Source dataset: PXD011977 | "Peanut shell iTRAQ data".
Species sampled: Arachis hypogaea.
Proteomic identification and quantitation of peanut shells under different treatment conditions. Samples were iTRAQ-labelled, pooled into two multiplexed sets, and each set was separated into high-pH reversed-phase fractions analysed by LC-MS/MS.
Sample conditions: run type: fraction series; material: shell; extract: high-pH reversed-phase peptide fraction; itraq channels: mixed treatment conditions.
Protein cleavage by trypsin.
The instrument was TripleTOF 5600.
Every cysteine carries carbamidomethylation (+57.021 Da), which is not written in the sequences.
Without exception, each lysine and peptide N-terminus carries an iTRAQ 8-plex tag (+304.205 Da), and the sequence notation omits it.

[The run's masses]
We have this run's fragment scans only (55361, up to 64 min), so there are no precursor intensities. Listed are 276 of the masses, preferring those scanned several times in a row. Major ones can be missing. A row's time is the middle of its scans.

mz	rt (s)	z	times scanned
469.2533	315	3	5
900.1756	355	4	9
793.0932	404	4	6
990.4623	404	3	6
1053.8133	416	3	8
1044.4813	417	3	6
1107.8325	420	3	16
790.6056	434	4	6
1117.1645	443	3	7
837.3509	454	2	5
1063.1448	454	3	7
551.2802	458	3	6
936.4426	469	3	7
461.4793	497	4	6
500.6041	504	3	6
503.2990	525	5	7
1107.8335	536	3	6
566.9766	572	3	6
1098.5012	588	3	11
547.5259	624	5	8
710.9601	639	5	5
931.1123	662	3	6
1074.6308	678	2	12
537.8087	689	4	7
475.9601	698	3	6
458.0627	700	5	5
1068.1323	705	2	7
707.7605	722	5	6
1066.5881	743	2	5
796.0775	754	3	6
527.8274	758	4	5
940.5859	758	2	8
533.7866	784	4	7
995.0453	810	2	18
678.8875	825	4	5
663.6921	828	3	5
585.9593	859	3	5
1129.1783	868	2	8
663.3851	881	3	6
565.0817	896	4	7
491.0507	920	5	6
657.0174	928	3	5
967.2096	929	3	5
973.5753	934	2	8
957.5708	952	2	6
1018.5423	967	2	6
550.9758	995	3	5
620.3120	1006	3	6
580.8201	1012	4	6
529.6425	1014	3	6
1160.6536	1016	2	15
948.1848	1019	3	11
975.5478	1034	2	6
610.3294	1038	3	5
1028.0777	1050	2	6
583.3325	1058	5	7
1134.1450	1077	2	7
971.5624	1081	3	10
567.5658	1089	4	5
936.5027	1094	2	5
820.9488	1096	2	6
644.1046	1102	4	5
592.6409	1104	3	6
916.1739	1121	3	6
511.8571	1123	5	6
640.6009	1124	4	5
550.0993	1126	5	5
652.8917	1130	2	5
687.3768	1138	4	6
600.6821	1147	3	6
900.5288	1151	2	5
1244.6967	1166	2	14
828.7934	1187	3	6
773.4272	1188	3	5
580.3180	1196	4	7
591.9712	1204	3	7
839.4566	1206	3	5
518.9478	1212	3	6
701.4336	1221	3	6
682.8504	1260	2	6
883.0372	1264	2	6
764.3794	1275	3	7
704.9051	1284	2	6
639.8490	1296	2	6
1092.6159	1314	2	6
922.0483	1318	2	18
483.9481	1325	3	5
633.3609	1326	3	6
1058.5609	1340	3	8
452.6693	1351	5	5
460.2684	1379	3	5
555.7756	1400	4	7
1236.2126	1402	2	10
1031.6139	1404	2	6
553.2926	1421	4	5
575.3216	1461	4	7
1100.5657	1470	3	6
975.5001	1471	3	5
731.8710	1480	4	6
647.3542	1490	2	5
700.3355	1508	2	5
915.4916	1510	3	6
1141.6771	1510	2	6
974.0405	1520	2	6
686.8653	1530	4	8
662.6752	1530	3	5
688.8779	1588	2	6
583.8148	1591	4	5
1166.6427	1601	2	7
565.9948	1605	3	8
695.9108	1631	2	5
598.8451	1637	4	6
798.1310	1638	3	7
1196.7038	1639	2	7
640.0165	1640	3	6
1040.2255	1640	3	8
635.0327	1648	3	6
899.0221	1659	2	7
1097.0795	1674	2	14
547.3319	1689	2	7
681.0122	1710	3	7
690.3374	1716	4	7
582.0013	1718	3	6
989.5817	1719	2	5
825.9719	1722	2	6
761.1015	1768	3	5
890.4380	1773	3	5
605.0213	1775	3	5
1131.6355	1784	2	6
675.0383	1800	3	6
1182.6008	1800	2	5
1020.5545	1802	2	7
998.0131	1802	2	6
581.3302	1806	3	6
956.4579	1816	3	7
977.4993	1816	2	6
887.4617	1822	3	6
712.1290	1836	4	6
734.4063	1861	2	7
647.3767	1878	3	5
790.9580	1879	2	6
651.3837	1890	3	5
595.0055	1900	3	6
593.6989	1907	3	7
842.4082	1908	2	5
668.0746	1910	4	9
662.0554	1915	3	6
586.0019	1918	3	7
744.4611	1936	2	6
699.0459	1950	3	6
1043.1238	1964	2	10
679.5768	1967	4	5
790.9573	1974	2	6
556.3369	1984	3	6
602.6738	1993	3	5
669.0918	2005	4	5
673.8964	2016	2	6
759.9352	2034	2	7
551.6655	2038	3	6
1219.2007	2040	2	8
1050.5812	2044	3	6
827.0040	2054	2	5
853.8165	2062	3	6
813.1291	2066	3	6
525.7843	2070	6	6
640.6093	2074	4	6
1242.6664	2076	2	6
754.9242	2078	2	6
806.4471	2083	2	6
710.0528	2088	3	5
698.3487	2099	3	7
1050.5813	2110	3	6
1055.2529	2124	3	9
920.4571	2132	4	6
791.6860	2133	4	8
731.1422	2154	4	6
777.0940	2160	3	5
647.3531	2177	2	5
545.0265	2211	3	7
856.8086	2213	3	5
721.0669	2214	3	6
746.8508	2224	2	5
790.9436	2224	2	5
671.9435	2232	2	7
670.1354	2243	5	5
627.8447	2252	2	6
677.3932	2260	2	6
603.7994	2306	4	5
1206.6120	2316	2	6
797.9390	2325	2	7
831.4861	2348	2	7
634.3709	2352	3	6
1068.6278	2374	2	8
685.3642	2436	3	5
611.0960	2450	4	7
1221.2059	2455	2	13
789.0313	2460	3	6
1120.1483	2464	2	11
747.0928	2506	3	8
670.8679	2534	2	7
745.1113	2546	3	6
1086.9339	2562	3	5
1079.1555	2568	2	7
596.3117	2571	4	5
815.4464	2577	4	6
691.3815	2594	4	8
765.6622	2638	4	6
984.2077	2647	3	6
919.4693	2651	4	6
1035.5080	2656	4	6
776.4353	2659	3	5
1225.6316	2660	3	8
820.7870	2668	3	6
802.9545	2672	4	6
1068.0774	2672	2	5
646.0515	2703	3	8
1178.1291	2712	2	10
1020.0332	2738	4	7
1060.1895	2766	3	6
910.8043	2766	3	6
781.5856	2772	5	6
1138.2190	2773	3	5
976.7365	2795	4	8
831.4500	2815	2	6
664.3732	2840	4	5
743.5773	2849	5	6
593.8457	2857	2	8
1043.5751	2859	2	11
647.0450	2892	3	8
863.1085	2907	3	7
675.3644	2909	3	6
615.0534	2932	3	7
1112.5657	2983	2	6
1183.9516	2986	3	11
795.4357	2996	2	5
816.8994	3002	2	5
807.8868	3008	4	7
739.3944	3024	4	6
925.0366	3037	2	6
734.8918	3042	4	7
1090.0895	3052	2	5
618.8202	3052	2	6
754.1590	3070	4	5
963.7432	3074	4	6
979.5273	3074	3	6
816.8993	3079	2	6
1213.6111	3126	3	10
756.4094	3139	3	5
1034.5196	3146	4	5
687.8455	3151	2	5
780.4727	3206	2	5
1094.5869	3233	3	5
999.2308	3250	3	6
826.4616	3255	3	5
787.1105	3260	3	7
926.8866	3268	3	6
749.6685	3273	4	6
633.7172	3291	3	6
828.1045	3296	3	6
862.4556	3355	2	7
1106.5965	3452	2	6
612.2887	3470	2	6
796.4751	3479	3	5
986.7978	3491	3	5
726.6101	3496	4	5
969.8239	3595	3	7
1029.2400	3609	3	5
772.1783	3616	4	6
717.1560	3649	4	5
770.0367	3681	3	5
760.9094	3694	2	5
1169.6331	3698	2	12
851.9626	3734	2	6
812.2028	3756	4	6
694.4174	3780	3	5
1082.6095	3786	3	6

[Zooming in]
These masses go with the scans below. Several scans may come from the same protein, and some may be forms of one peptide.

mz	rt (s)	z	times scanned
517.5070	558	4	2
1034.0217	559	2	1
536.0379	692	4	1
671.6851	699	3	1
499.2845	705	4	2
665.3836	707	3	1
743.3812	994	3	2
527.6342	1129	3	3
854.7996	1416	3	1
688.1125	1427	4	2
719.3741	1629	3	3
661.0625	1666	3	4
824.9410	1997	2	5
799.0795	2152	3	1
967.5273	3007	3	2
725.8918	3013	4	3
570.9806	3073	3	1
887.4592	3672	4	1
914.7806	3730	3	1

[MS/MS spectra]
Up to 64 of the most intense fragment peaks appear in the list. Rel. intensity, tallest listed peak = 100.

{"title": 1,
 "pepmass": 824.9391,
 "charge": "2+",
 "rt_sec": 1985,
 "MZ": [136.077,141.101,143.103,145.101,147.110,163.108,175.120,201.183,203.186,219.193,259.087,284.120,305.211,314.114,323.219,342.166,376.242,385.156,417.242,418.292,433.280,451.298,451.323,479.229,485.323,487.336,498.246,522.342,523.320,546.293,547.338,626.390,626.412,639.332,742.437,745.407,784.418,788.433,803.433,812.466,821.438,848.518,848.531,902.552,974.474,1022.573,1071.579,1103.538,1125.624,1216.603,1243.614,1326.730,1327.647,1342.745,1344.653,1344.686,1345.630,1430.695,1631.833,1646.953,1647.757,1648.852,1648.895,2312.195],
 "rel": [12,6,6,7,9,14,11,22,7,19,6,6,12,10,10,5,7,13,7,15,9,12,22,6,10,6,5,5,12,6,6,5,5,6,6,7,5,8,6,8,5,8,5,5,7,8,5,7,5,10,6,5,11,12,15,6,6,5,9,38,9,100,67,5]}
Ranked matches:
1) QLEGELEELER	90%
From: Serine hydroxymethyltransferase (Ahy_Scaffold1g107467, A0A444WW04)
Fragment ions: 175.120 [y1]; 417.242 [y3]; 433.280 [b1]; 479.229 [y8-NH3++]; 546.293 [y4]; 974.474 [y8]; 1103.538 [y9]; 1216.603 [y10]

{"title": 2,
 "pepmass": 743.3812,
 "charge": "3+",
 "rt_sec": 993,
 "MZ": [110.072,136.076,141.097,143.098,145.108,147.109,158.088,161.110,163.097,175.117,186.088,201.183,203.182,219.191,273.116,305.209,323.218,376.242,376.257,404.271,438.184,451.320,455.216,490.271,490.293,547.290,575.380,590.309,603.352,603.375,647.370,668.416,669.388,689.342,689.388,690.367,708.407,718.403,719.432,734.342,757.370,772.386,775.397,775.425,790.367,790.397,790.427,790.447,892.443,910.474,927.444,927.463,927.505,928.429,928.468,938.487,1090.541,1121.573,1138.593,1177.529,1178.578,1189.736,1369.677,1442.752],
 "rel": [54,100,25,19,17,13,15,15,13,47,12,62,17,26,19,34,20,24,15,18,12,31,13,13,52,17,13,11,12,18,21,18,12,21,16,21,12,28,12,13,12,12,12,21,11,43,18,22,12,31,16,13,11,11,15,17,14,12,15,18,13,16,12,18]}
Ranked matches:
1) ANLN[Deamidated]GYLSYHTGQSLER	99%
From: ATP-dependent Clp protease proteolytic subunit (DS421_19g648760, A0A6B9V8I4)
Fragment ions: 110.072 [imm H]; 136.076 [imm Y]; 175.117 [y1]; 490.293 [b2]; 575.380 [a3]; 603.375 [b3]; 718.403 [b4]; 772.386 [y7-H2O]; 775.425 [b5]; 790.397 [y7]; 927.463 [y8]; 928.468 [y8 iso1]; 938.487 [b6]; 1090.541 [y9]; 1121.573 [b8-NH3]; 1138.593 [b8]

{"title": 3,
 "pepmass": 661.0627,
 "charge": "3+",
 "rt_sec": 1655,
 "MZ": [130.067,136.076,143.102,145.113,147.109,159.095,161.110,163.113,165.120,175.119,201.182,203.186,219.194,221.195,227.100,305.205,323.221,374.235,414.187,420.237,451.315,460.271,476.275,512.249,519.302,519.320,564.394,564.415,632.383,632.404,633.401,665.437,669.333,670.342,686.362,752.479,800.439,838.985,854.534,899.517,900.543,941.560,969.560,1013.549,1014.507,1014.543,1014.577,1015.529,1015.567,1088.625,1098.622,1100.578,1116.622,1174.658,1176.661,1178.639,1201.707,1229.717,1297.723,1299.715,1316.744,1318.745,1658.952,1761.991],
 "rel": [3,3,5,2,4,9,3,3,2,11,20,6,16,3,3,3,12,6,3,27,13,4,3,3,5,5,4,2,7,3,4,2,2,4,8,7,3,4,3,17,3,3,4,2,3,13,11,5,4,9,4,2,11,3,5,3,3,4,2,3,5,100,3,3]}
Ranked matches:
1) KSGSSSSSTIK	55%
2) something else	45%
From: F-box domain-containing protein (Ahy_B06g085255, A0A444YTZ0), if the peptide is right
Fragment ions: 451.315 [y1]; 519.320 [b5-H2O++]; 564.394 [y2]; 665.437 [y3]; 752.479 [y4]; 1229.717 [b7]; 1299.715 [b8-NH3]; 1316.744 [b8]

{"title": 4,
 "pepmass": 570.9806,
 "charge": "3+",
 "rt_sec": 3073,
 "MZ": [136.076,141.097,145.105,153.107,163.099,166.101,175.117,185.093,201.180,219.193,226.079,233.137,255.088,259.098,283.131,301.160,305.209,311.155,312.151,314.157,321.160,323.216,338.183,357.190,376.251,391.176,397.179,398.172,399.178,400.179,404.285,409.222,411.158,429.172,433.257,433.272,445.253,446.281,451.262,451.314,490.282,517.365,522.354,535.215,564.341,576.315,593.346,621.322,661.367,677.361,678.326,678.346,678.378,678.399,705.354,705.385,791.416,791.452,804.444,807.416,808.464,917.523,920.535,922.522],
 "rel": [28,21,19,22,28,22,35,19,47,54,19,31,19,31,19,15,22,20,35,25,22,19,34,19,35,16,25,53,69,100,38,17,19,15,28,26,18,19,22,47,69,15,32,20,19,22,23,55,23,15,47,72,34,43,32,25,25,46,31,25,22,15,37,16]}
Ranked matches:
1) QGMGLLENLLYR	99%
From: Nuclear pore complex protein Nup85 (Ahy_B06g085370, A0A444YUB1)
Fragment ions: 136.076 [imm Y]; 175.117 [y1]; 321.160 [y2-NH3]; 338.183 [y2]; 433.257 [y3-H2O]; 433.272 [b1]; 451.262 [y3]; 564.341 [y4]; 593.346 [a3]; 621.322 [b3]; 661.367 [y5-NH3]; 678.346 [b4]; 678.399 [y5]; 791.452 [b5]; 920.535 [y7]

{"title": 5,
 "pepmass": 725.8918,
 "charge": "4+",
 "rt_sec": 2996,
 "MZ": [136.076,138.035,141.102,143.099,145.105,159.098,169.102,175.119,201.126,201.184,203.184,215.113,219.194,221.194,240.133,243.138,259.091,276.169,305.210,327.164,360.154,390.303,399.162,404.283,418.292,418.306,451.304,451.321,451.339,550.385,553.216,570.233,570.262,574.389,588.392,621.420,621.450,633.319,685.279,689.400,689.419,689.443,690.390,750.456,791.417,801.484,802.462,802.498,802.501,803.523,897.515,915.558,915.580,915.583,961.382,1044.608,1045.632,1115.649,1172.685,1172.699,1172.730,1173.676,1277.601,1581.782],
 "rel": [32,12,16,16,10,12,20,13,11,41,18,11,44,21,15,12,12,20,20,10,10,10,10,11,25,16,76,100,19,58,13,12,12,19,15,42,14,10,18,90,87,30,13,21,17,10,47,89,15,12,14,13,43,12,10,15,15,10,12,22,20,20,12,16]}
Ranked matches:
1) LGVDIIEAGFPAASNEDFEAVK	99%
From: 2-isopropylmalate synthase (Ahy_B09g099473, A0A444XTV0)
Fragment ions: 240.133 [internal PAA]; 305.210 [intact tag]; 327.164 [internal PAAS]; 390.303 [a1]; 418.292 [b1]; 451.321 [y1]; 550.385 [y2]; 574.389 [b3]; 621.420 [y3]; 689.419 [b4]; 750.456 [y4]; 791.417 [y12++]; 802.498 [b5]; 915.583 [b6]; 1044.608 [b7]; 1115.649 [b8]; 1172.685 [b9]; 1581.782 [y12]

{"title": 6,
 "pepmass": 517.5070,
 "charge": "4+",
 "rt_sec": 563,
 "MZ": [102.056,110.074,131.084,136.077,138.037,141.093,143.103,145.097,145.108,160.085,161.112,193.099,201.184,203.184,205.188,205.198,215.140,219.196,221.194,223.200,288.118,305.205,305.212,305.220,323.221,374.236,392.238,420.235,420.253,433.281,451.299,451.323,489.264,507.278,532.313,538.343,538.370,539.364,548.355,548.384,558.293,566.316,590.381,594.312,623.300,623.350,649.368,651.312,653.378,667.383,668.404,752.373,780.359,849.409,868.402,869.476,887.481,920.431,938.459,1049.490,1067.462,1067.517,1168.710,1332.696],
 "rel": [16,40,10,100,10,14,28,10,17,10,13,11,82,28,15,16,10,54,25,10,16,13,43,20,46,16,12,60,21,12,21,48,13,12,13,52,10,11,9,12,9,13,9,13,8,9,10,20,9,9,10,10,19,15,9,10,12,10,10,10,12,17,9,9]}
Ranked matches:
1) DSSGESAELGYESK	99%
From: acetyl-CoA carboxytransferase (accA1, E6Y6R8)
Fragment ions: 136.077 [imm Y]; 288.118 [internal ESA]; 392.238 [a1]; 420.235 [b1]; 451.323 [y1]; 489.264 [b2-H2O]; 507.278 [b2]; 538.343 [y2]; 566.316 [a3]; 594.312 [b3]; 649.368 [y3-H2O]; 651.312 [b4]; 667.383 [y3]; 780.359 [b5]; 869.476 [y5-H2O]; 887.481 [y5]; 920.431 [b7-H2O]; 1049.490 [b8-H2O]; 1067.462 [b8]

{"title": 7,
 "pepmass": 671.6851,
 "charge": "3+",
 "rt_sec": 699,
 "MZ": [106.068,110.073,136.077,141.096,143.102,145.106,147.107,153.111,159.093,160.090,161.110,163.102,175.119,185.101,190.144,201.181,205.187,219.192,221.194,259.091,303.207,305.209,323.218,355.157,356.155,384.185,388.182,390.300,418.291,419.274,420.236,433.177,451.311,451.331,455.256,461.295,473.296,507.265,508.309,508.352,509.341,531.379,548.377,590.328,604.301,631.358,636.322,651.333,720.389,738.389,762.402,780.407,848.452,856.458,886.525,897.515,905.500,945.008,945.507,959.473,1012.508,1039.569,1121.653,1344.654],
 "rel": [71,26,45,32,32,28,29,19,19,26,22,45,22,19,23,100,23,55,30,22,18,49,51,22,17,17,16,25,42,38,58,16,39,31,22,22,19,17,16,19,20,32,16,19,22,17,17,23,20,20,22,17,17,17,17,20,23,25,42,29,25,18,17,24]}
Ranked matches: no reliable match

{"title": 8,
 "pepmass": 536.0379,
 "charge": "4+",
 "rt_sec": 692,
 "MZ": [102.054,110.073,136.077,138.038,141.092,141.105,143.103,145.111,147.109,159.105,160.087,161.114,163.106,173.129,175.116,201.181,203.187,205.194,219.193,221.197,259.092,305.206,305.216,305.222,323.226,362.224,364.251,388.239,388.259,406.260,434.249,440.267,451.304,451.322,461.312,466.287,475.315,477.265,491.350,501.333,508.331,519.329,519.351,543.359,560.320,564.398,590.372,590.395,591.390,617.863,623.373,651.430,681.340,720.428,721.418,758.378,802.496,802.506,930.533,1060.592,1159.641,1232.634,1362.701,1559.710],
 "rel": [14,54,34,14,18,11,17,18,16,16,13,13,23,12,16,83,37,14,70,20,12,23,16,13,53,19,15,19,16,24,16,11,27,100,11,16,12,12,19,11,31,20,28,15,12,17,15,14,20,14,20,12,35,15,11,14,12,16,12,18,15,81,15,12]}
Ranked matches:
1) RVLEEEGDEESLK	99%
From: Polyribonucleotide nucleotidyltransferase 2, mitochondrial (Ahy_A05g023460, A0A445D3J6)
Fragment ions: 102.054 [imm E]; 451.322 [y1]; 461.312 [b1]; 466.287 [b5++]; 543.359 [b2-NH3]; 564.398 [y2]; 651.430 [y3]; 681.340 [b9++]; 802.506 [b4]; 1060.592 [b6]; 1232.634 [b8]

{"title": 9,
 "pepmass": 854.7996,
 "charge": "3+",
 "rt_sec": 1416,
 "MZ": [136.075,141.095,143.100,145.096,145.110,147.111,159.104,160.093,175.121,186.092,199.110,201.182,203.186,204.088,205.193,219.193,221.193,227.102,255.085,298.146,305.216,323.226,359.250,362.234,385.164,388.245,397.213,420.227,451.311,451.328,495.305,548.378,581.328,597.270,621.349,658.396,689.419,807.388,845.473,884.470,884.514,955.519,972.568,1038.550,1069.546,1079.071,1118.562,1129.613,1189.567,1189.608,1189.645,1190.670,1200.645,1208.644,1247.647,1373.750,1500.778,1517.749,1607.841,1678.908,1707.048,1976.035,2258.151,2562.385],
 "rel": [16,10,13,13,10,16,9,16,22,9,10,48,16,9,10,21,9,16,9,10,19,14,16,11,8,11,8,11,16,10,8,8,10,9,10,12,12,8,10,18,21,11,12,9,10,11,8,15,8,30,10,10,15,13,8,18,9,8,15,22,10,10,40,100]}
Ranked matches:
1) TGTGLVRPATDAYAPEAVEALR	90%
From: Threonylcarbamoyl-AMP synthase (Ahy_A01g003760, A0A445ETR3)
Fragment ions: 136.075 [imm Y]; 175.121 [y1]; 495.305 [b7++]; 621.349 [b4]; 658.396 [y6]; 884.470 [y8]; 955.519 [y9]; 972.568 [b7-NH3]; 1079.071 [y21++]; 1118.562 [y10]; 1189.608 [y11]; 1373.750 [b11]; 1607.841 [b13]; 1678.908 [b14]; 1976.035 [b17]; 2258.151 [b20-NH3]; 2562.385 [p]

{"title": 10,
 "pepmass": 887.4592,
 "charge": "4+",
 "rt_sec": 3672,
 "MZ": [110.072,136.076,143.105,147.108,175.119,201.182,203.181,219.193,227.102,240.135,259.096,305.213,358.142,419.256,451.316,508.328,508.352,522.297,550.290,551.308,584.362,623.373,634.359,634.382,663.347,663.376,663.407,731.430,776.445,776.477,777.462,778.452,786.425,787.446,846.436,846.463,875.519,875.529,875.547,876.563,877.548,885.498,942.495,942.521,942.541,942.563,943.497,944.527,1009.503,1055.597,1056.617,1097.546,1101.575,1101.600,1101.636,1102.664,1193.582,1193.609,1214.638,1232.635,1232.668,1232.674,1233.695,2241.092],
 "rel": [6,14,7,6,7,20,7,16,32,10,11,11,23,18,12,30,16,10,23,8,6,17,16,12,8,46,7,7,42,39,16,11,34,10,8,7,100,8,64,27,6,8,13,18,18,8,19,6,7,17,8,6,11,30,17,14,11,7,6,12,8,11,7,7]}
Ranked matches:
1) SIEPDPSALLQHIADSFDLPSDYFAQLPR	90%
From: Uncharacterized protein (Ahy_A09g043980, A0A445BJL6)
Fragment ions: 110.072 [imm H]; 136.076 [imm Y]; 175.119 [y1]; 305.213 [intact tag]; 584.362 [y5]; 634.382 [b3]; 731.430 [b4]; 846.463 [b5]; 943.497 [b6]; 1009.503 [y8]; 1101.575 [b8]; 1193.582 [y10]; 1214.638 [b9]; 2241.092 [b18]

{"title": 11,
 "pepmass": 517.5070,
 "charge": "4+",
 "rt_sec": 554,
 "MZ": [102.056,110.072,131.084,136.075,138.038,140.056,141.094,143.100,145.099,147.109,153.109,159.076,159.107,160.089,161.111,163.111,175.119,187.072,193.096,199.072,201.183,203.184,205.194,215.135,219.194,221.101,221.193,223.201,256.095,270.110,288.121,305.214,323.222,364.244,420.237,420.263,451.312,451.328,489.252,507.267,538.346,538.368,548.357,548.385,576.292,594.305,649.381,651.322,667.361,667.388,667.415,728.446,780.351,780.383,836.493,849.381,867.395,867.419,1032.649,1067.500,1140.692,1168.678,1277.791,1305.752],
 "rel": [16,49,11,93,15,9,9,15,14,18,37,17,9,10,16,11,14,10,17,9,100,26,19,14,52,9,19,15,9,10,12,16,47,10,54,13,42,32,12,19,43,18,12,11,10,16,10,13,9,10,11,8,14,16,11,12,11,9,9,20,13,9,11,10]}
Same precursor as scan 6 and at about the same time. The peaks in common include scan 6's b1, b2, b3, b4, b5, y1, y2 and y3.
Ranked matches:
1) DSSGESAELGYESK	99%
From: acetyl-CoA carboxytransferase (accA1, E6Y6R8)
Fragment ions: 102.056 [imm E]; 136.075 [imm Y]; 420.237 [b1]; 451.312 [y1]; 489.252 [b2-H2O]; 507.267 [b2]; 538.346 [y2]; 576.292 [b3-H2O]; 594.305 [b3]; 649.381 [y3-H2O]; 651.322 [b4]; 667.388 [y3]; 780.351 [b5]; 849.381 [b6-H2O]; 867.395 [b6]

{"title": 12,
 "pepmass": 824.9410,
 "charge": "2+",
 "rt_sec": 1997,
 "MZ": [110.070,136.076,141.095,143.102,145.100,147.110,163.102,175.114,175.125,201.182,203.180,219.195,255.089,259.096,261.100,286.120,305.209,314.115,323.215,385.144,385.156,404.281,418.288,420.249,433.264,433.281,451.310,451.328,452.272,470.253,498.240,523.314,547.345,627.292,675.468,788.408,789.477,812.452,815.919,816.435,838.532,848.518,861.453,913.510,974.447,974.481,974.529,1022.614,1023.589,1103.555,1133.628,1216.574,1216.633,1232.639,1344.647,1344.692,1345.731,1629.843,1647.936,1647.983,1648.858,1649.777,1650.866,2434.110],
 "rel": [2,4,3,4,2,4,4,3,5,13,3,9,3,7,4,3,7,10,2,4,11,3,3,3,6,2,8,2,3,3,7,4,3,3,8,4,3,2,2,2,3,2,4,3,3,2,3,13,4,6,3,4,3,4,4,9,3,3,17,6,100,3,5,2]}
Ranked matches:
1) QLEGELEELER	90%
From: Serine hydroxymethyltransferase (Ahy_Scaffold1g107467, A0A444WW04)
Fragment ions: 175.114 [y1]; 305.209 [intact tag]; 433.264 [b1]; 788.408 [y6]; 815.919 [p-H2O++]; 816.435 [p-NH3++]; 861.453 [b5]; 974.481 [y8]; 974.529 [b6]; 1216.574 [y10]; 1232.639 [b8]; 1345.731 [b9]; 1648.858 [p]

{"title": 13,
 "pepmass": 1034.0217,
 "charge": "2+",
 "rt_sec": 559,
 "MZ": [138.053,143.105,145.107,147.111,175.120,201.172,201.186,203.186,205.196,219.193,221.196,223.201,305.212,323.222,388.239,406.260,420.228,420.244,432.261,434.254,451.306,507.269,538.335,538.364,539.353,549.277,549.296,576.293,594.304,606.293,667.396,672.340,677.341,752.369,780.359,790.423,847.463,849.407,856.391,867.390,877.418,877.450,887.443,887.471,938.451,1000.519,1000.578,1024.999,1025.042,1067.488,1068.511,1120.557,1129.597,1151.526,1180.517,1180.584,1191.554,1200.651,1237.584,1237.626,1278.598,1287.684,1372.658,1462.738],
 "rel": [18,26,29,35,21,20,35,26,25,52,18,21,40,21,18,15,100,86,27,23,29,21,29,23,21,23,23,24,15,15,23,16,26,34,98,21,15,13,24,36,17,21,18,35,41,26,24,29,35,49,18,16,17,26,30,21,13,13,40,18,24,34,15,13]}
The same neutral mass as scan 6, at another charge and at about the same time. Shared peaks include scan 6's b1, b2, b3, b5, y3 and y5.
Ranked matches:
1) DSSGESAELGYESK	99%
From: acetyl-CoA carboxytransferase (accA1, E6Y6R8)
Fragment ions: 305.212 [intact tag]; 420.244 [b1]; 507.269 [b2]; 576.293 [b3-H2O]; 594.304 [b3]; 667.396 [y3]; 780.359 [b5]; 867.390 [b6]; 887.471 [y5]; 938.451 [b7]; 1000.578 [y6]; 1024.999 [p-H2O++]; 1067.488 [b8]; 1129.597 [y7]; 1180.584 [b9]; 1200.651 [y8]; 1237.584 [b10]; 1287.684 [y9]

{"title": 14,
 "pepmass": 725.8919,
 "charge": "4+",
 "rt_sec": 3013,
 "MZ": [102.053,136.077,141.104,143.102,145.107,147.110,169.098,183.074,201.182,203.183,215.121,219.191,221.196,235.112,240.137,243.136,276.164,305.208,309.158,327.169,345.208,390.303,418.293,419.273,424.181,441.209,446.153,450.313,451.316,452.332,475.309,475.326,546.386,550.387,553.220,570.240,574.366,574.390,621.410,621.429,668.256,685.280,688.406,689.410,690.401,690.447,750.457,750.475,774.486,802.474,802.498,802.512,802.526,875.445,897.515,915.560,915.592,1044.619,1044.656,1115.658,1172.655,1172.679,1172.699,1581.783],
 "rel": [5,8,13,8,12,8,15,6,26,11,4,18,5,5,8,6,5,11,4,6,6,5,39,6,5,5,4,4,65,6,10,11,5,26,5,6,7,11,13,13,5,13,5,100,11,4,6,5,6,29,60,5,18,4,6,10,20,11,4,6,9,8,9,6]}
Same precursor as scan 5 and at about the same time. Recurring here: that scan's b6, b7, b8, b9, y1, y2, y3 and y12.
Ranked matches:
1) LGVDIIEAGFPAASNEDFEAVK	99%
From: 2-isopropylmalate synthase (Ahy_B09g099473, A0A444XTV0)
Fragment ions: 102.053 [imm E]; 141.104 [internal PA-CO]; 169.098 [internal PA]; 327.169 [internal PAAS]; 390.303 [a1]; 418.293 [b1]; 441.209 [internal PAASN]; 446.153 [internal SNED]; 451.316 [y1]; 475.326 [b2]; 546.386 [a3]; 550.387 [y2]; 574.390 [b3]; 621.429 [y3]; 689.410 [b4]; 750.475 [y4]; 802.498 [b5]; 915.592 [b6]; 1044.619 [b7]; 1115.658 [b8]; 1172.679 [b9]; 1581.783 [y12]

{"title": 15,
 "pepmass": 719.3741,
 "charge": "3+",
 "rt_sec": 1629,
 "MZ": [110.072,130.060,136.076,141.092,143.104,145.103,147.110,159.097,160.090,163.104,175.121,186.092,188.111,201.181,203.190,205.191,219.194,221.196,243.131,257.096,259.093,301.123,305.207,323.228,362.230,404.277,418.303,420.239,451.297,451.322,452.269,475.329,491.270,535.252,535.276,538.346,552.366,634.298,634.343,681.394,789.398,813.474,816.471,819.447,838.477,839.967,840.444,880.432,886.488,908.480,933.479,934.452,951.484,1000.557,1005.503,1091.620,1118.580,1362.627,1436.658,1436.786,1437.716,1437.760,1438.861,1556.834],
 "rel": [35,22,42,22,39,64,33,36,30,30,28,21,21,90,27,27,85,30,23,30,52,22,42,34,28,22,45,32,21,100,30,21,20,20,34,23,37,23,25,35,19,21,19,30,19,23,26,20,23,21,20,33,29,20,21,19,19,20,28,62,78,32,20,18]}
Ranked matches:
1) DDVGQDALEDIETK	90%
From: RRM domain-containing protein (Ahy_A07g031393, A0A445C3Q2)
Fragment ions: 420.239 [b1]; 451.322 [y1]; 535.276 [b2]; 552.366 [y2]; 634.343 [b3]; 934.452 [b6]; 1005.503 [b7]; 1118.580 [b8]; 1362.627 [b10]

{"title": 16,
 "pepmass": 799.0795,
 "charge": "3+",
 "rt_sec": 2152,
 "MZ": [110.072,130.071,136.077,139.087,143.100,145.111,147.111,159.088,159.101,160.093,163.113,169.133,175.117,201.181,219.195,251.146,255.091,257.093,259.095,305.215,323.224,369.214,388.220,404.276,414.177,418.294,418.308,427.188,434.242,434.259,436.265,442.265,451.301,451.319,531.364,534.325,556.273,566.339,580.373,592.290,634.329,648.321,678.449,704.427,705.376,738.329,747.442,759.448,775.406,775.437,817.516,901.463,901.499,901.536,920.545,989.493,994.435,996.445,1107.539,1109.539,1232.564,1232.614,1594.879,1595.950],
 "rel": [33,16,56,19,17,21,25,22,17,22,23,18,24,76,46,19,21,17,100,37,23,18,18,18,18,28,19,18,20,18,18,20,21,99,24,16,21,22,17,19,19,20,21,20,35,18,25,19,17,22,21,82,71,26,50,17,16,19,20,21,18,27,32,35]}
Ranked matches:
1) EVGNAVDADGYVPVICGLSR	90%
From: 2-isopropylmalate synthase (Ahy_B09g099473, A0A444XTV0)
Fragment ions: 136.077 [imm Y]; 175.117 [y1]; 305.215 [intact tag]; 434.259 [b1]; 592.290 [y5]; 705.376 [y6]; 775.437 [b5]; 901.499 [y8]; 1232.614 [b10]

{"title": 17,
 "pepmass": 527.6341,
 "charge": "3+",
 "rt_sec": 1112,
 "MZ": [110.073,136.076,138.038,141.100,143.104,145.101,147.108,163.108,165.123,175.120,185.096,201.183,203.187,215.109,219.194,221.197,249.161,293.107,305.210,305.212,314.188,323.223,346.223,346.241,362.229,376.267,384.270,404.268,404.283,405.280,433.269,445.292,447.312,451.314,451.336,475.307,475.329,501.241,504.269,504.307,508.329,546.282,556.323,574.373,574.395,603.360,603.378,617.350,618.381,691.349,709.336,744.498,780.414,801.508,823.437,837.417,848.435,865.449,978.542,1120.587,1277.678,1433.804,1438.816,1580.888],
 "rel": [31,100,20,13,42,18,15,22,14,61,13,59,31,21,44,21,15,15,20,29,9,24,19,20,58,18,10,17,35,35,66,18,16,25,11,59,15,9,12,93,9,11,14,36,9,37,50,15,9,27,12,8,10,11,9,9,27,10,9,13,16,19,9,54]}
Ranked matches:
1) GAAVIYEEIRR	99%
From: ATP-dependent 6-phosphofructokinase (PFK, A0A445BU22)
Fragment ions: 136.076 [imm Y]; 175.120 [y1]; 305.212 [intact tag]; 314.188 [y2-NH3]; 362.229 [b1]; 405.280 [a2]; 433.269 [b2]; 504.307 [b3]; 556.323 [y4-NH3]; 603.378 [b4]; 848.435 [y6-NH3]; 865.449 [y6]; 978.542 [y7]

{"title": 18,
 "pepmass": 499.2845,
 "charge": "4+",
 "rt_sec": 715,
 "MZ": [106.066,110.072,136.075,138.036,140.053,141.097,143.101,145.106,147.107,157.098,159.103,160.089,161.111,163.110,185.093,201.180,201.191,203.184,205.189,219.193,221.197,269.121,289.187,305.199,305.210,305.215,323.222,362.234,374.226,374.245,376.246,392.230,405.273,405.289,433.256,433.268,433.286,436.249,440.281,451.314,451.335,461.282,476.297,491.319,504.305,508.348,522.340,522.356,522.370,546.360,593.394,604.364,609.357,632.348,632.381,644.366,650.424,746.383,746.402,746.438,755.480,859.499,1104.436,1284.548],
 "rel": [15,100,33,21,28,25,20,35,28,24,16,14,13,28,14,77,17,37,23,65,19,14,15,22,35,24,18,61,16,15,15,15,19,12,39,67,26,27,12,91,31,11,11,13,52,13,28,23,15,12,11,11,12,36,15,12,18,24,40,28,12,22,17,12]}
Ranked matches:
1) GAAQNIIPSSTGAAK	99%
From: Glyceraldehyde-3-phosphate dehydrogenase (Ahy_B08g090770, A0A444Y0K0)
Fragment ions: 305.215 [intact tag]; 362.234 [b1]; 405.273 [a2]; 433.268 [b2]; 451.314 [y1]; 504.305 [b3]; 522.356 [y2]; 593.394 [y3]; 650.424 [y4]; 746.402 [b5]; 859.499 [b6]

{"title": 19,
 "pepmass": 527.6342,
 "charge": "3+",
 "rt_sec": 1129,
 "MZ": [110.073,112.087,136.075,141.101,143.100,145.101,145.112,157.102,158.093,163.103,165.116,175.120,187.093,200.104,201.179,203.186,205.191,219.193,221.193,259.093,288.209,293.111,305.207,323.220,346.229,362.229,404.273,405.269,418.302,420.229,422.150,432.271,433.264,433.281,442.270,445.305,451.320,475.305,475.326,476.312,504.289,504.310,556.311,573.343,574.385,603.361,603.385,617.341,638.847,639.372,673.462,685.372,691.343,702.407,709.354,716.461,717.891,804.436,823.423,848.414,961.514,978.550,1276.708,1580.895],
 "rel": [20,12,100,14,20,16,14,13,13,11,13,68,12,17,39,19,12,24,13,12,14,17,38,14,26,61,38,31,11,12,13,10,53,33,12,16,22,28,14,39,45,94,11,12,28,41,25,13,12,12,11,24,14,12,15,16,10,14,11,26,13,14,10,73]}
The same precursor as scan 17 and at about the same time. Recurring here: that scan's b1, b2, b3, b4, y1 and y7.
Ranked matches:
1) GAAVIYEEIRR	99%
From: ATP-dependent 6-phosphofructokinase (PFK, A0A445BU22)
Fragment ions: 112.087 [imm R-NH3]; 136.075 [imm Y]; 158.093 [y1-NH3]; 175.120 [y1]; 362.229 [b1]; 405.269 [a2]; 433.264 [b2]; 476.312 [a3]; 504.310 [b3]; 556.311 [y4-NH3]; 573.343 [y4]; 603.385 [b4]; 685.372 [y5-NH3]; 716.461 [b5]; 848.414 [y6-NH3]; 961.514 [y7-NH3]; 978.550 [y7]

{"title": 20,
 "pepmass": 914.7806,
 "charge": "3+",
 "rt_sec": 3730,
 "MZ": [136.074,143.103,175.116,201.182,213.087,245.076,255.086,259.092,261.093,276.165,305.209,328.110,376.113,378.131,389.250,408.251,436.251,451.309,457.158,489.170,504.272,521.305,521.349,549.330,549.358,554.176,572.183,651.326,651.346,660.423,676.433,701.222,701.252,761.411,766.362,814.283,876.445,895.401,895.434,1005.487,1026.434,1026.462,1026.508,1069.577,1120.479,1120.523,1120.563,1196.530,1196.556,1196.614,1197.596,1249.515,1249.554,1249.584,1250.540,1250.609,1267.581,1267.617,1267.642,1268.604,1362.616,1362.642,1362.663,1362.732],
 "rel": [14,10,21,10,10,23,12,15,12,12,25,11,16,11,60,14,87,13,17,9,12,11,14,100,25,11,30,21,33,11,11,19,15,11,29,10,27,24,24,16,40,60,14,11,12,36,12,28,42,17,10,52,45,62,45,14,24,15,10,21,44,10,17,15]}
Ranked matches:
1) MLPDDEDELLAGIMEDFDLTR	99%
From: RRM domain-containing protein (Ahy_A07g031393, A0A445C3Q2)
Fragment ions: 175.116 [y1]; 213.087 [internal PD]; 245.076 [internal DE]; 276.165 [y2]; 305.209 [intact tag]; 328.110 [internal PDD]; 376.113 [internal MED]; 389.250 [y3]; 408.251 [a1]; 436.251 [b1]; 457.158 [internal PDDE]; 504.272 [y4]; 521.349 [a2]; 549.330 [b2]; 572.183 [internal PDDED]; 651.346 [y5]; 701.222 [internal PDDEDE]; 761.411 [b4]; 766.362 [y6]; 876.445 [b5]; 895.401 [y7]; 1005.487 [b6]; 1026.462 [y8]; 1120.523 [b7]; 1196.556 [y10]; 1249.554 [b8]; 1249.584 [y11-H2O]; 1267.581 [y11]; 1362.642 [b9]; 1362.663 [y12-H2O]

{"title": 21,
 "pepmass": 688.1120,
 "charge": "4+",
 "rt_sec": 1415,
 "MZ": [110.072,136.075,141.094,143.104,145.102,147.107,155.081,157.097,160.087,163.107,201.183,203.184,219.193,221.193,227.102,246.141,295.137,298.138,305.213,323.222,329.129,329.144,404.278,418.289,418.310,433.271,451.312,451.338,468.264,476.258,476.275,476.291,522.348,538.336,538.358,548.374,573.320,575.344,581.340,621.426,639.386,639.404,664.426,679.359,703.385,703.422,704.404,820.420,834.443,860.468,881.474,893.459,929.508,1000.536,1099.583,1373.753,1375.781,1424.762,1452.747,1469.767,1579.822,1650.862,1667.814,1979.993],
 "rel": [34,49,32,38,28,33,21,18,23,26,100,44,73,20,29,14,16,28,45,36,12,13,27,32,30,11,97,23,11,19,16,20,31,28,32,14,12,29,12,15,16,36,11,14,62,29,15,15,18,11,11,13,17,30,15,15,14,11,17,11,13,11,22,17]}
Ranked matches:
1) IFDTTLRDGEQSPGASMTSK	60%
2) something else	40%
From: 2-isopropylmalate synthase (Ahy_B09g099473, A0A444XTV0), if the peptide is right
Fragment ions: 305.213 [intact tag]; 418.289 [b1]; 451.312 [y1]; 538.358 [y2]; 639.404 [y3]; 834.443 [b12++]; 1424.762 [a10]; 1452.747 [b10]; 1979.993 [b16]

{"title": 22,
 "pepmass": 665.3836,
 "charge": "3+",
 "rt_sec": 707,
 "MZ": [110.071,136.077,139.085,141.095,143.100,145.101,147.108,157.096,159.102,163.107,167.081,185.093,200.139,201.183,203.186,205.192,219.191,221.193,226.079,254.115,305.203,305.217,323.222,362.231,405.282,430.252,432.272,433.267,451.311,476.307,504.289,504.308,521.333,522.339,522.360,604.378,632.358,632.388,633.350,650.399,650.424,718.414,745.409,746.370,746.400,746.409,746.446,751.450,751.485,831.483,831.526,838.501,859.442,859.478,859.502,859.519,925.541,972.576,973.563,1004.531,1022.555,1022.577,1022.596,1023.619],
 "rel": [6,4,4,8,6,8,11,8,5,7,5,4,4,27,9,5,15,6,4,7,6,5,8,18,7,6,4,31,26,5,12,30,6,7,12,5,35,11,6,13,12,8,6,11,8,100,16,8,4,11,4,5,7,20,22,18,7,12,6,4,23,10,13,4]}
Same neutral mass as scan 18, in a different charge state and at about the same time. Recurring here: that scan's b1, b2, b3, b5, b6, y1, y2 and y4.
Ranked matches:
1) GAAQNIIPSSTGAAK	99%
From: Glyceraldehyde-3-phosphate dehydrogenase (Ahy_B08g090770, A0A444Y0K0)
Fragment ions: 157.096 [internal PS-CO]; 167.081 [internal PS-H2O]; 185.093 [internal PS]; 362.231 [b1]; 405.282 [a2]; 433.267 [b2]; 451.311 [y1]; 476.307 [a3]; 504.308 [b3]; 522.360 [y2]; 632.358 [b4]; 650.424 [y4]; 718.414 [a5]; 746.409 [b5]; 751.450 [y5]; 838.501 [y6]; 859.502 [b6]; 925.541 [y7]; 972.576 [b7]; 1022.577 [y8]

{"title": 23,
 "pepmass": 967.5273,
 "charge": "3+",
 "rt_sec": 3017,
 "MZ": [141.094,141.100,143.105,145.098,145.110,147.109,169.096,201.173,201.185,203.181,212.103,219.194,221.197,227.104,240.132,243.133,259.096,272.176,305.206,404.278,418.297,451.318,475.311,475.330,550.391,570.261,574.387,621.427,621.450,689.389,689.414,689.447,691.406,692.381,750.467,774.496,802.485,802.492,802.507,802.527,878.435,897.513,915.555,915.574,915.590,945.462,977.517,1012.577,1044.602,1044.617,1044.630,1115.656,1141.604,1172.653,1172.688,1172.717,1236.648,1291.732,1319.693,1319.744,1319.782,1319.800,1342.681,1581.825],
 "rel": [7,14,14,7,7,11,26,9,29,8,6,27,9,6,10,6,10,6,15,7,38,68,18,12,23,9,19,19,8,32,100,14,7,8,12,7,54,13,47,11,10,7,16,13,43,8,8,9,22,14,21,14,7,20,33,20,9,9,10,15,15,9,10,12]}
Same neutral mass as scan 14, at another charge and at about the same time. The peaks in common include scan 14's b6, b7, b8, b9, y1, y2, y3 and y4.
Ranked matches:
1) LGVDIIEAGFPAASNEDFEAVK	99%
From: 2-isopropylmalate synthase (Ahy_B09g099473, A0A444XTV0)
Fragment ions: 169.096 [internal PA]; 243.133 [internal IE]; 418.297 [b1]; 451.318 [y1]; 475.311 [b2]; 550.391 [y2]; 574.387 [b3]; 621.427 [y3]; 689.414 [b4]; 750.467 [y4]; 802.492 [b5]; 915.574 [b6]; 1012.577 [y6]; 1044.630 [b7]; 1115.656 [b8]; 1141.604 [y7]; 1172.688 [b9]; 1319.744 [b10]; 1342.681 [y9]; 1581.825 [y12]

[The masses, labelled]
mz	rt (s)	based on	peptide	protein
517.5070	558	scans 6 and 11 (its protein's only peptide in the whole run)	DSSGESAELGYESK	accA1 (rests on one peptide)
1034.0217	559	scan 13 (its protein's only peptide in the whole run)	DSSGESAELGYESK	accA1 (rests on one peptide)
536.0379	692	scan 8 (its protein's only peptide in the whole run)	RVLEEEGDEESLK	Polyribonucleotide nucleotidyltransferase 2, mitochondrial (A0A445D3J6) (rests on one peptide)
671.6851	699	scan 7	unlabelled	-
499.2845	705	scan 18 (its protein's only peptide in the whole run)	GAAQNIIPSSTGAAK	Glyceraldehyde-3-phosphate dehydrogenase (A0A444Y0K0) (rests on one peptide)
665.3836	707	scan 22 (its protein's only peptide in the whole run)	GAAQNIIPSSTGAAK	Glyceraldehyde-3-phosphate dehydrogenase (A0A444Y0K0) (rests on one peptide)
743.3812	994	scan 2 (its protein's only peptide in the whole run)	ANLN[Deamidated]GYLSYHTGQSLER	ATP-dependent Clp protease proteolytic subunit (A0A6B9V8I4) (rests on one peptide)
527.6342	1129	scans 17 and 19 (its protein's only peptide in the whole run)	GAAVIYEEIRR	PFK (rests on one peptide)
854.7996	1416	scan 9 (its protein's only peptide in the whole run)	TGTGLVRPATDAYAPEAVEALR	Threonylcarbamoyl-AMP synthase (A0A445ETR3) (rests on one peptide)
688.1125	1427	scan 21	IFDTTLRDGEQSPGASMTSK (uncertain)	2-isopropylmalate synthase (A0A444XTV0), if the peptide is right
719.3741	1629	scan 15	DDVGQDALEDIETK	RRM domain-containing protein (A0A445C3Q2)
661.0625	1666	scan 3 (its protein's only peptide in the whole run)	KSGSSSSSTIK (uncertain)	F-box domain-containing protein (A0A444YTZ0), if the peptide is right (rests on one peptide)
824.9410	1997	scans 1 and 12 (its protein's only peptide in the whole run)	QLEGELEELER	Serine hydroxymethyltransferase (A0A444WW04) (rests on one peptide)
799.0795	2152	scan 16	EVGNAVDADGYVPVICGLSR	2-isopropylmalate synthase (A0A444XTV0)
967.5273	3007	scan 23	LGVDIIEAGFPAASNEDFEAVK	2-isopropylmalate synthase (A0A444XTV0)
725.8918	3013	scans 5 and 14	LGVDIIEAGFPAASNEDFEAVK	2-isopropylmalate synthase (A0A444XTV0)
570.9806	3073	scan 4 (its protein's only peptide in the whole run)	QGMGLLENLLYR	Nuclear pore complex protein Nup85 (A0A444YUB1) (rests on one peptide)
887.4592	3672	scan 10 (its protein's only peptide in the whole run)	SIEPDPSALLQHIADSFDLPSDYFAQLPR	Uncharacterized protein (A0A445BJL6) (rests on one peptide)
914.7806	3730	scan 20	MLPDDEDELLAGIMEDFDLTR	RRM domain-containing protein (A0A445C3Q2)

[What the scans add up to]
- Scans 5, 14, 16 and 23: 2 peptides of 2-isopropylmalate synthase (Ahy_B09g099473, A0A444XTV0). These scans cover residues 112-133 and 138-157 of its 710 residues. Scan 21 may belong here too.
- Scans 15 and 20: 2 peptides of RRM domain-containing protein (Ahy_A07g031393, A0A445C3Q2). These scans cover residues 89-102 and 107-127 of its 874 residues.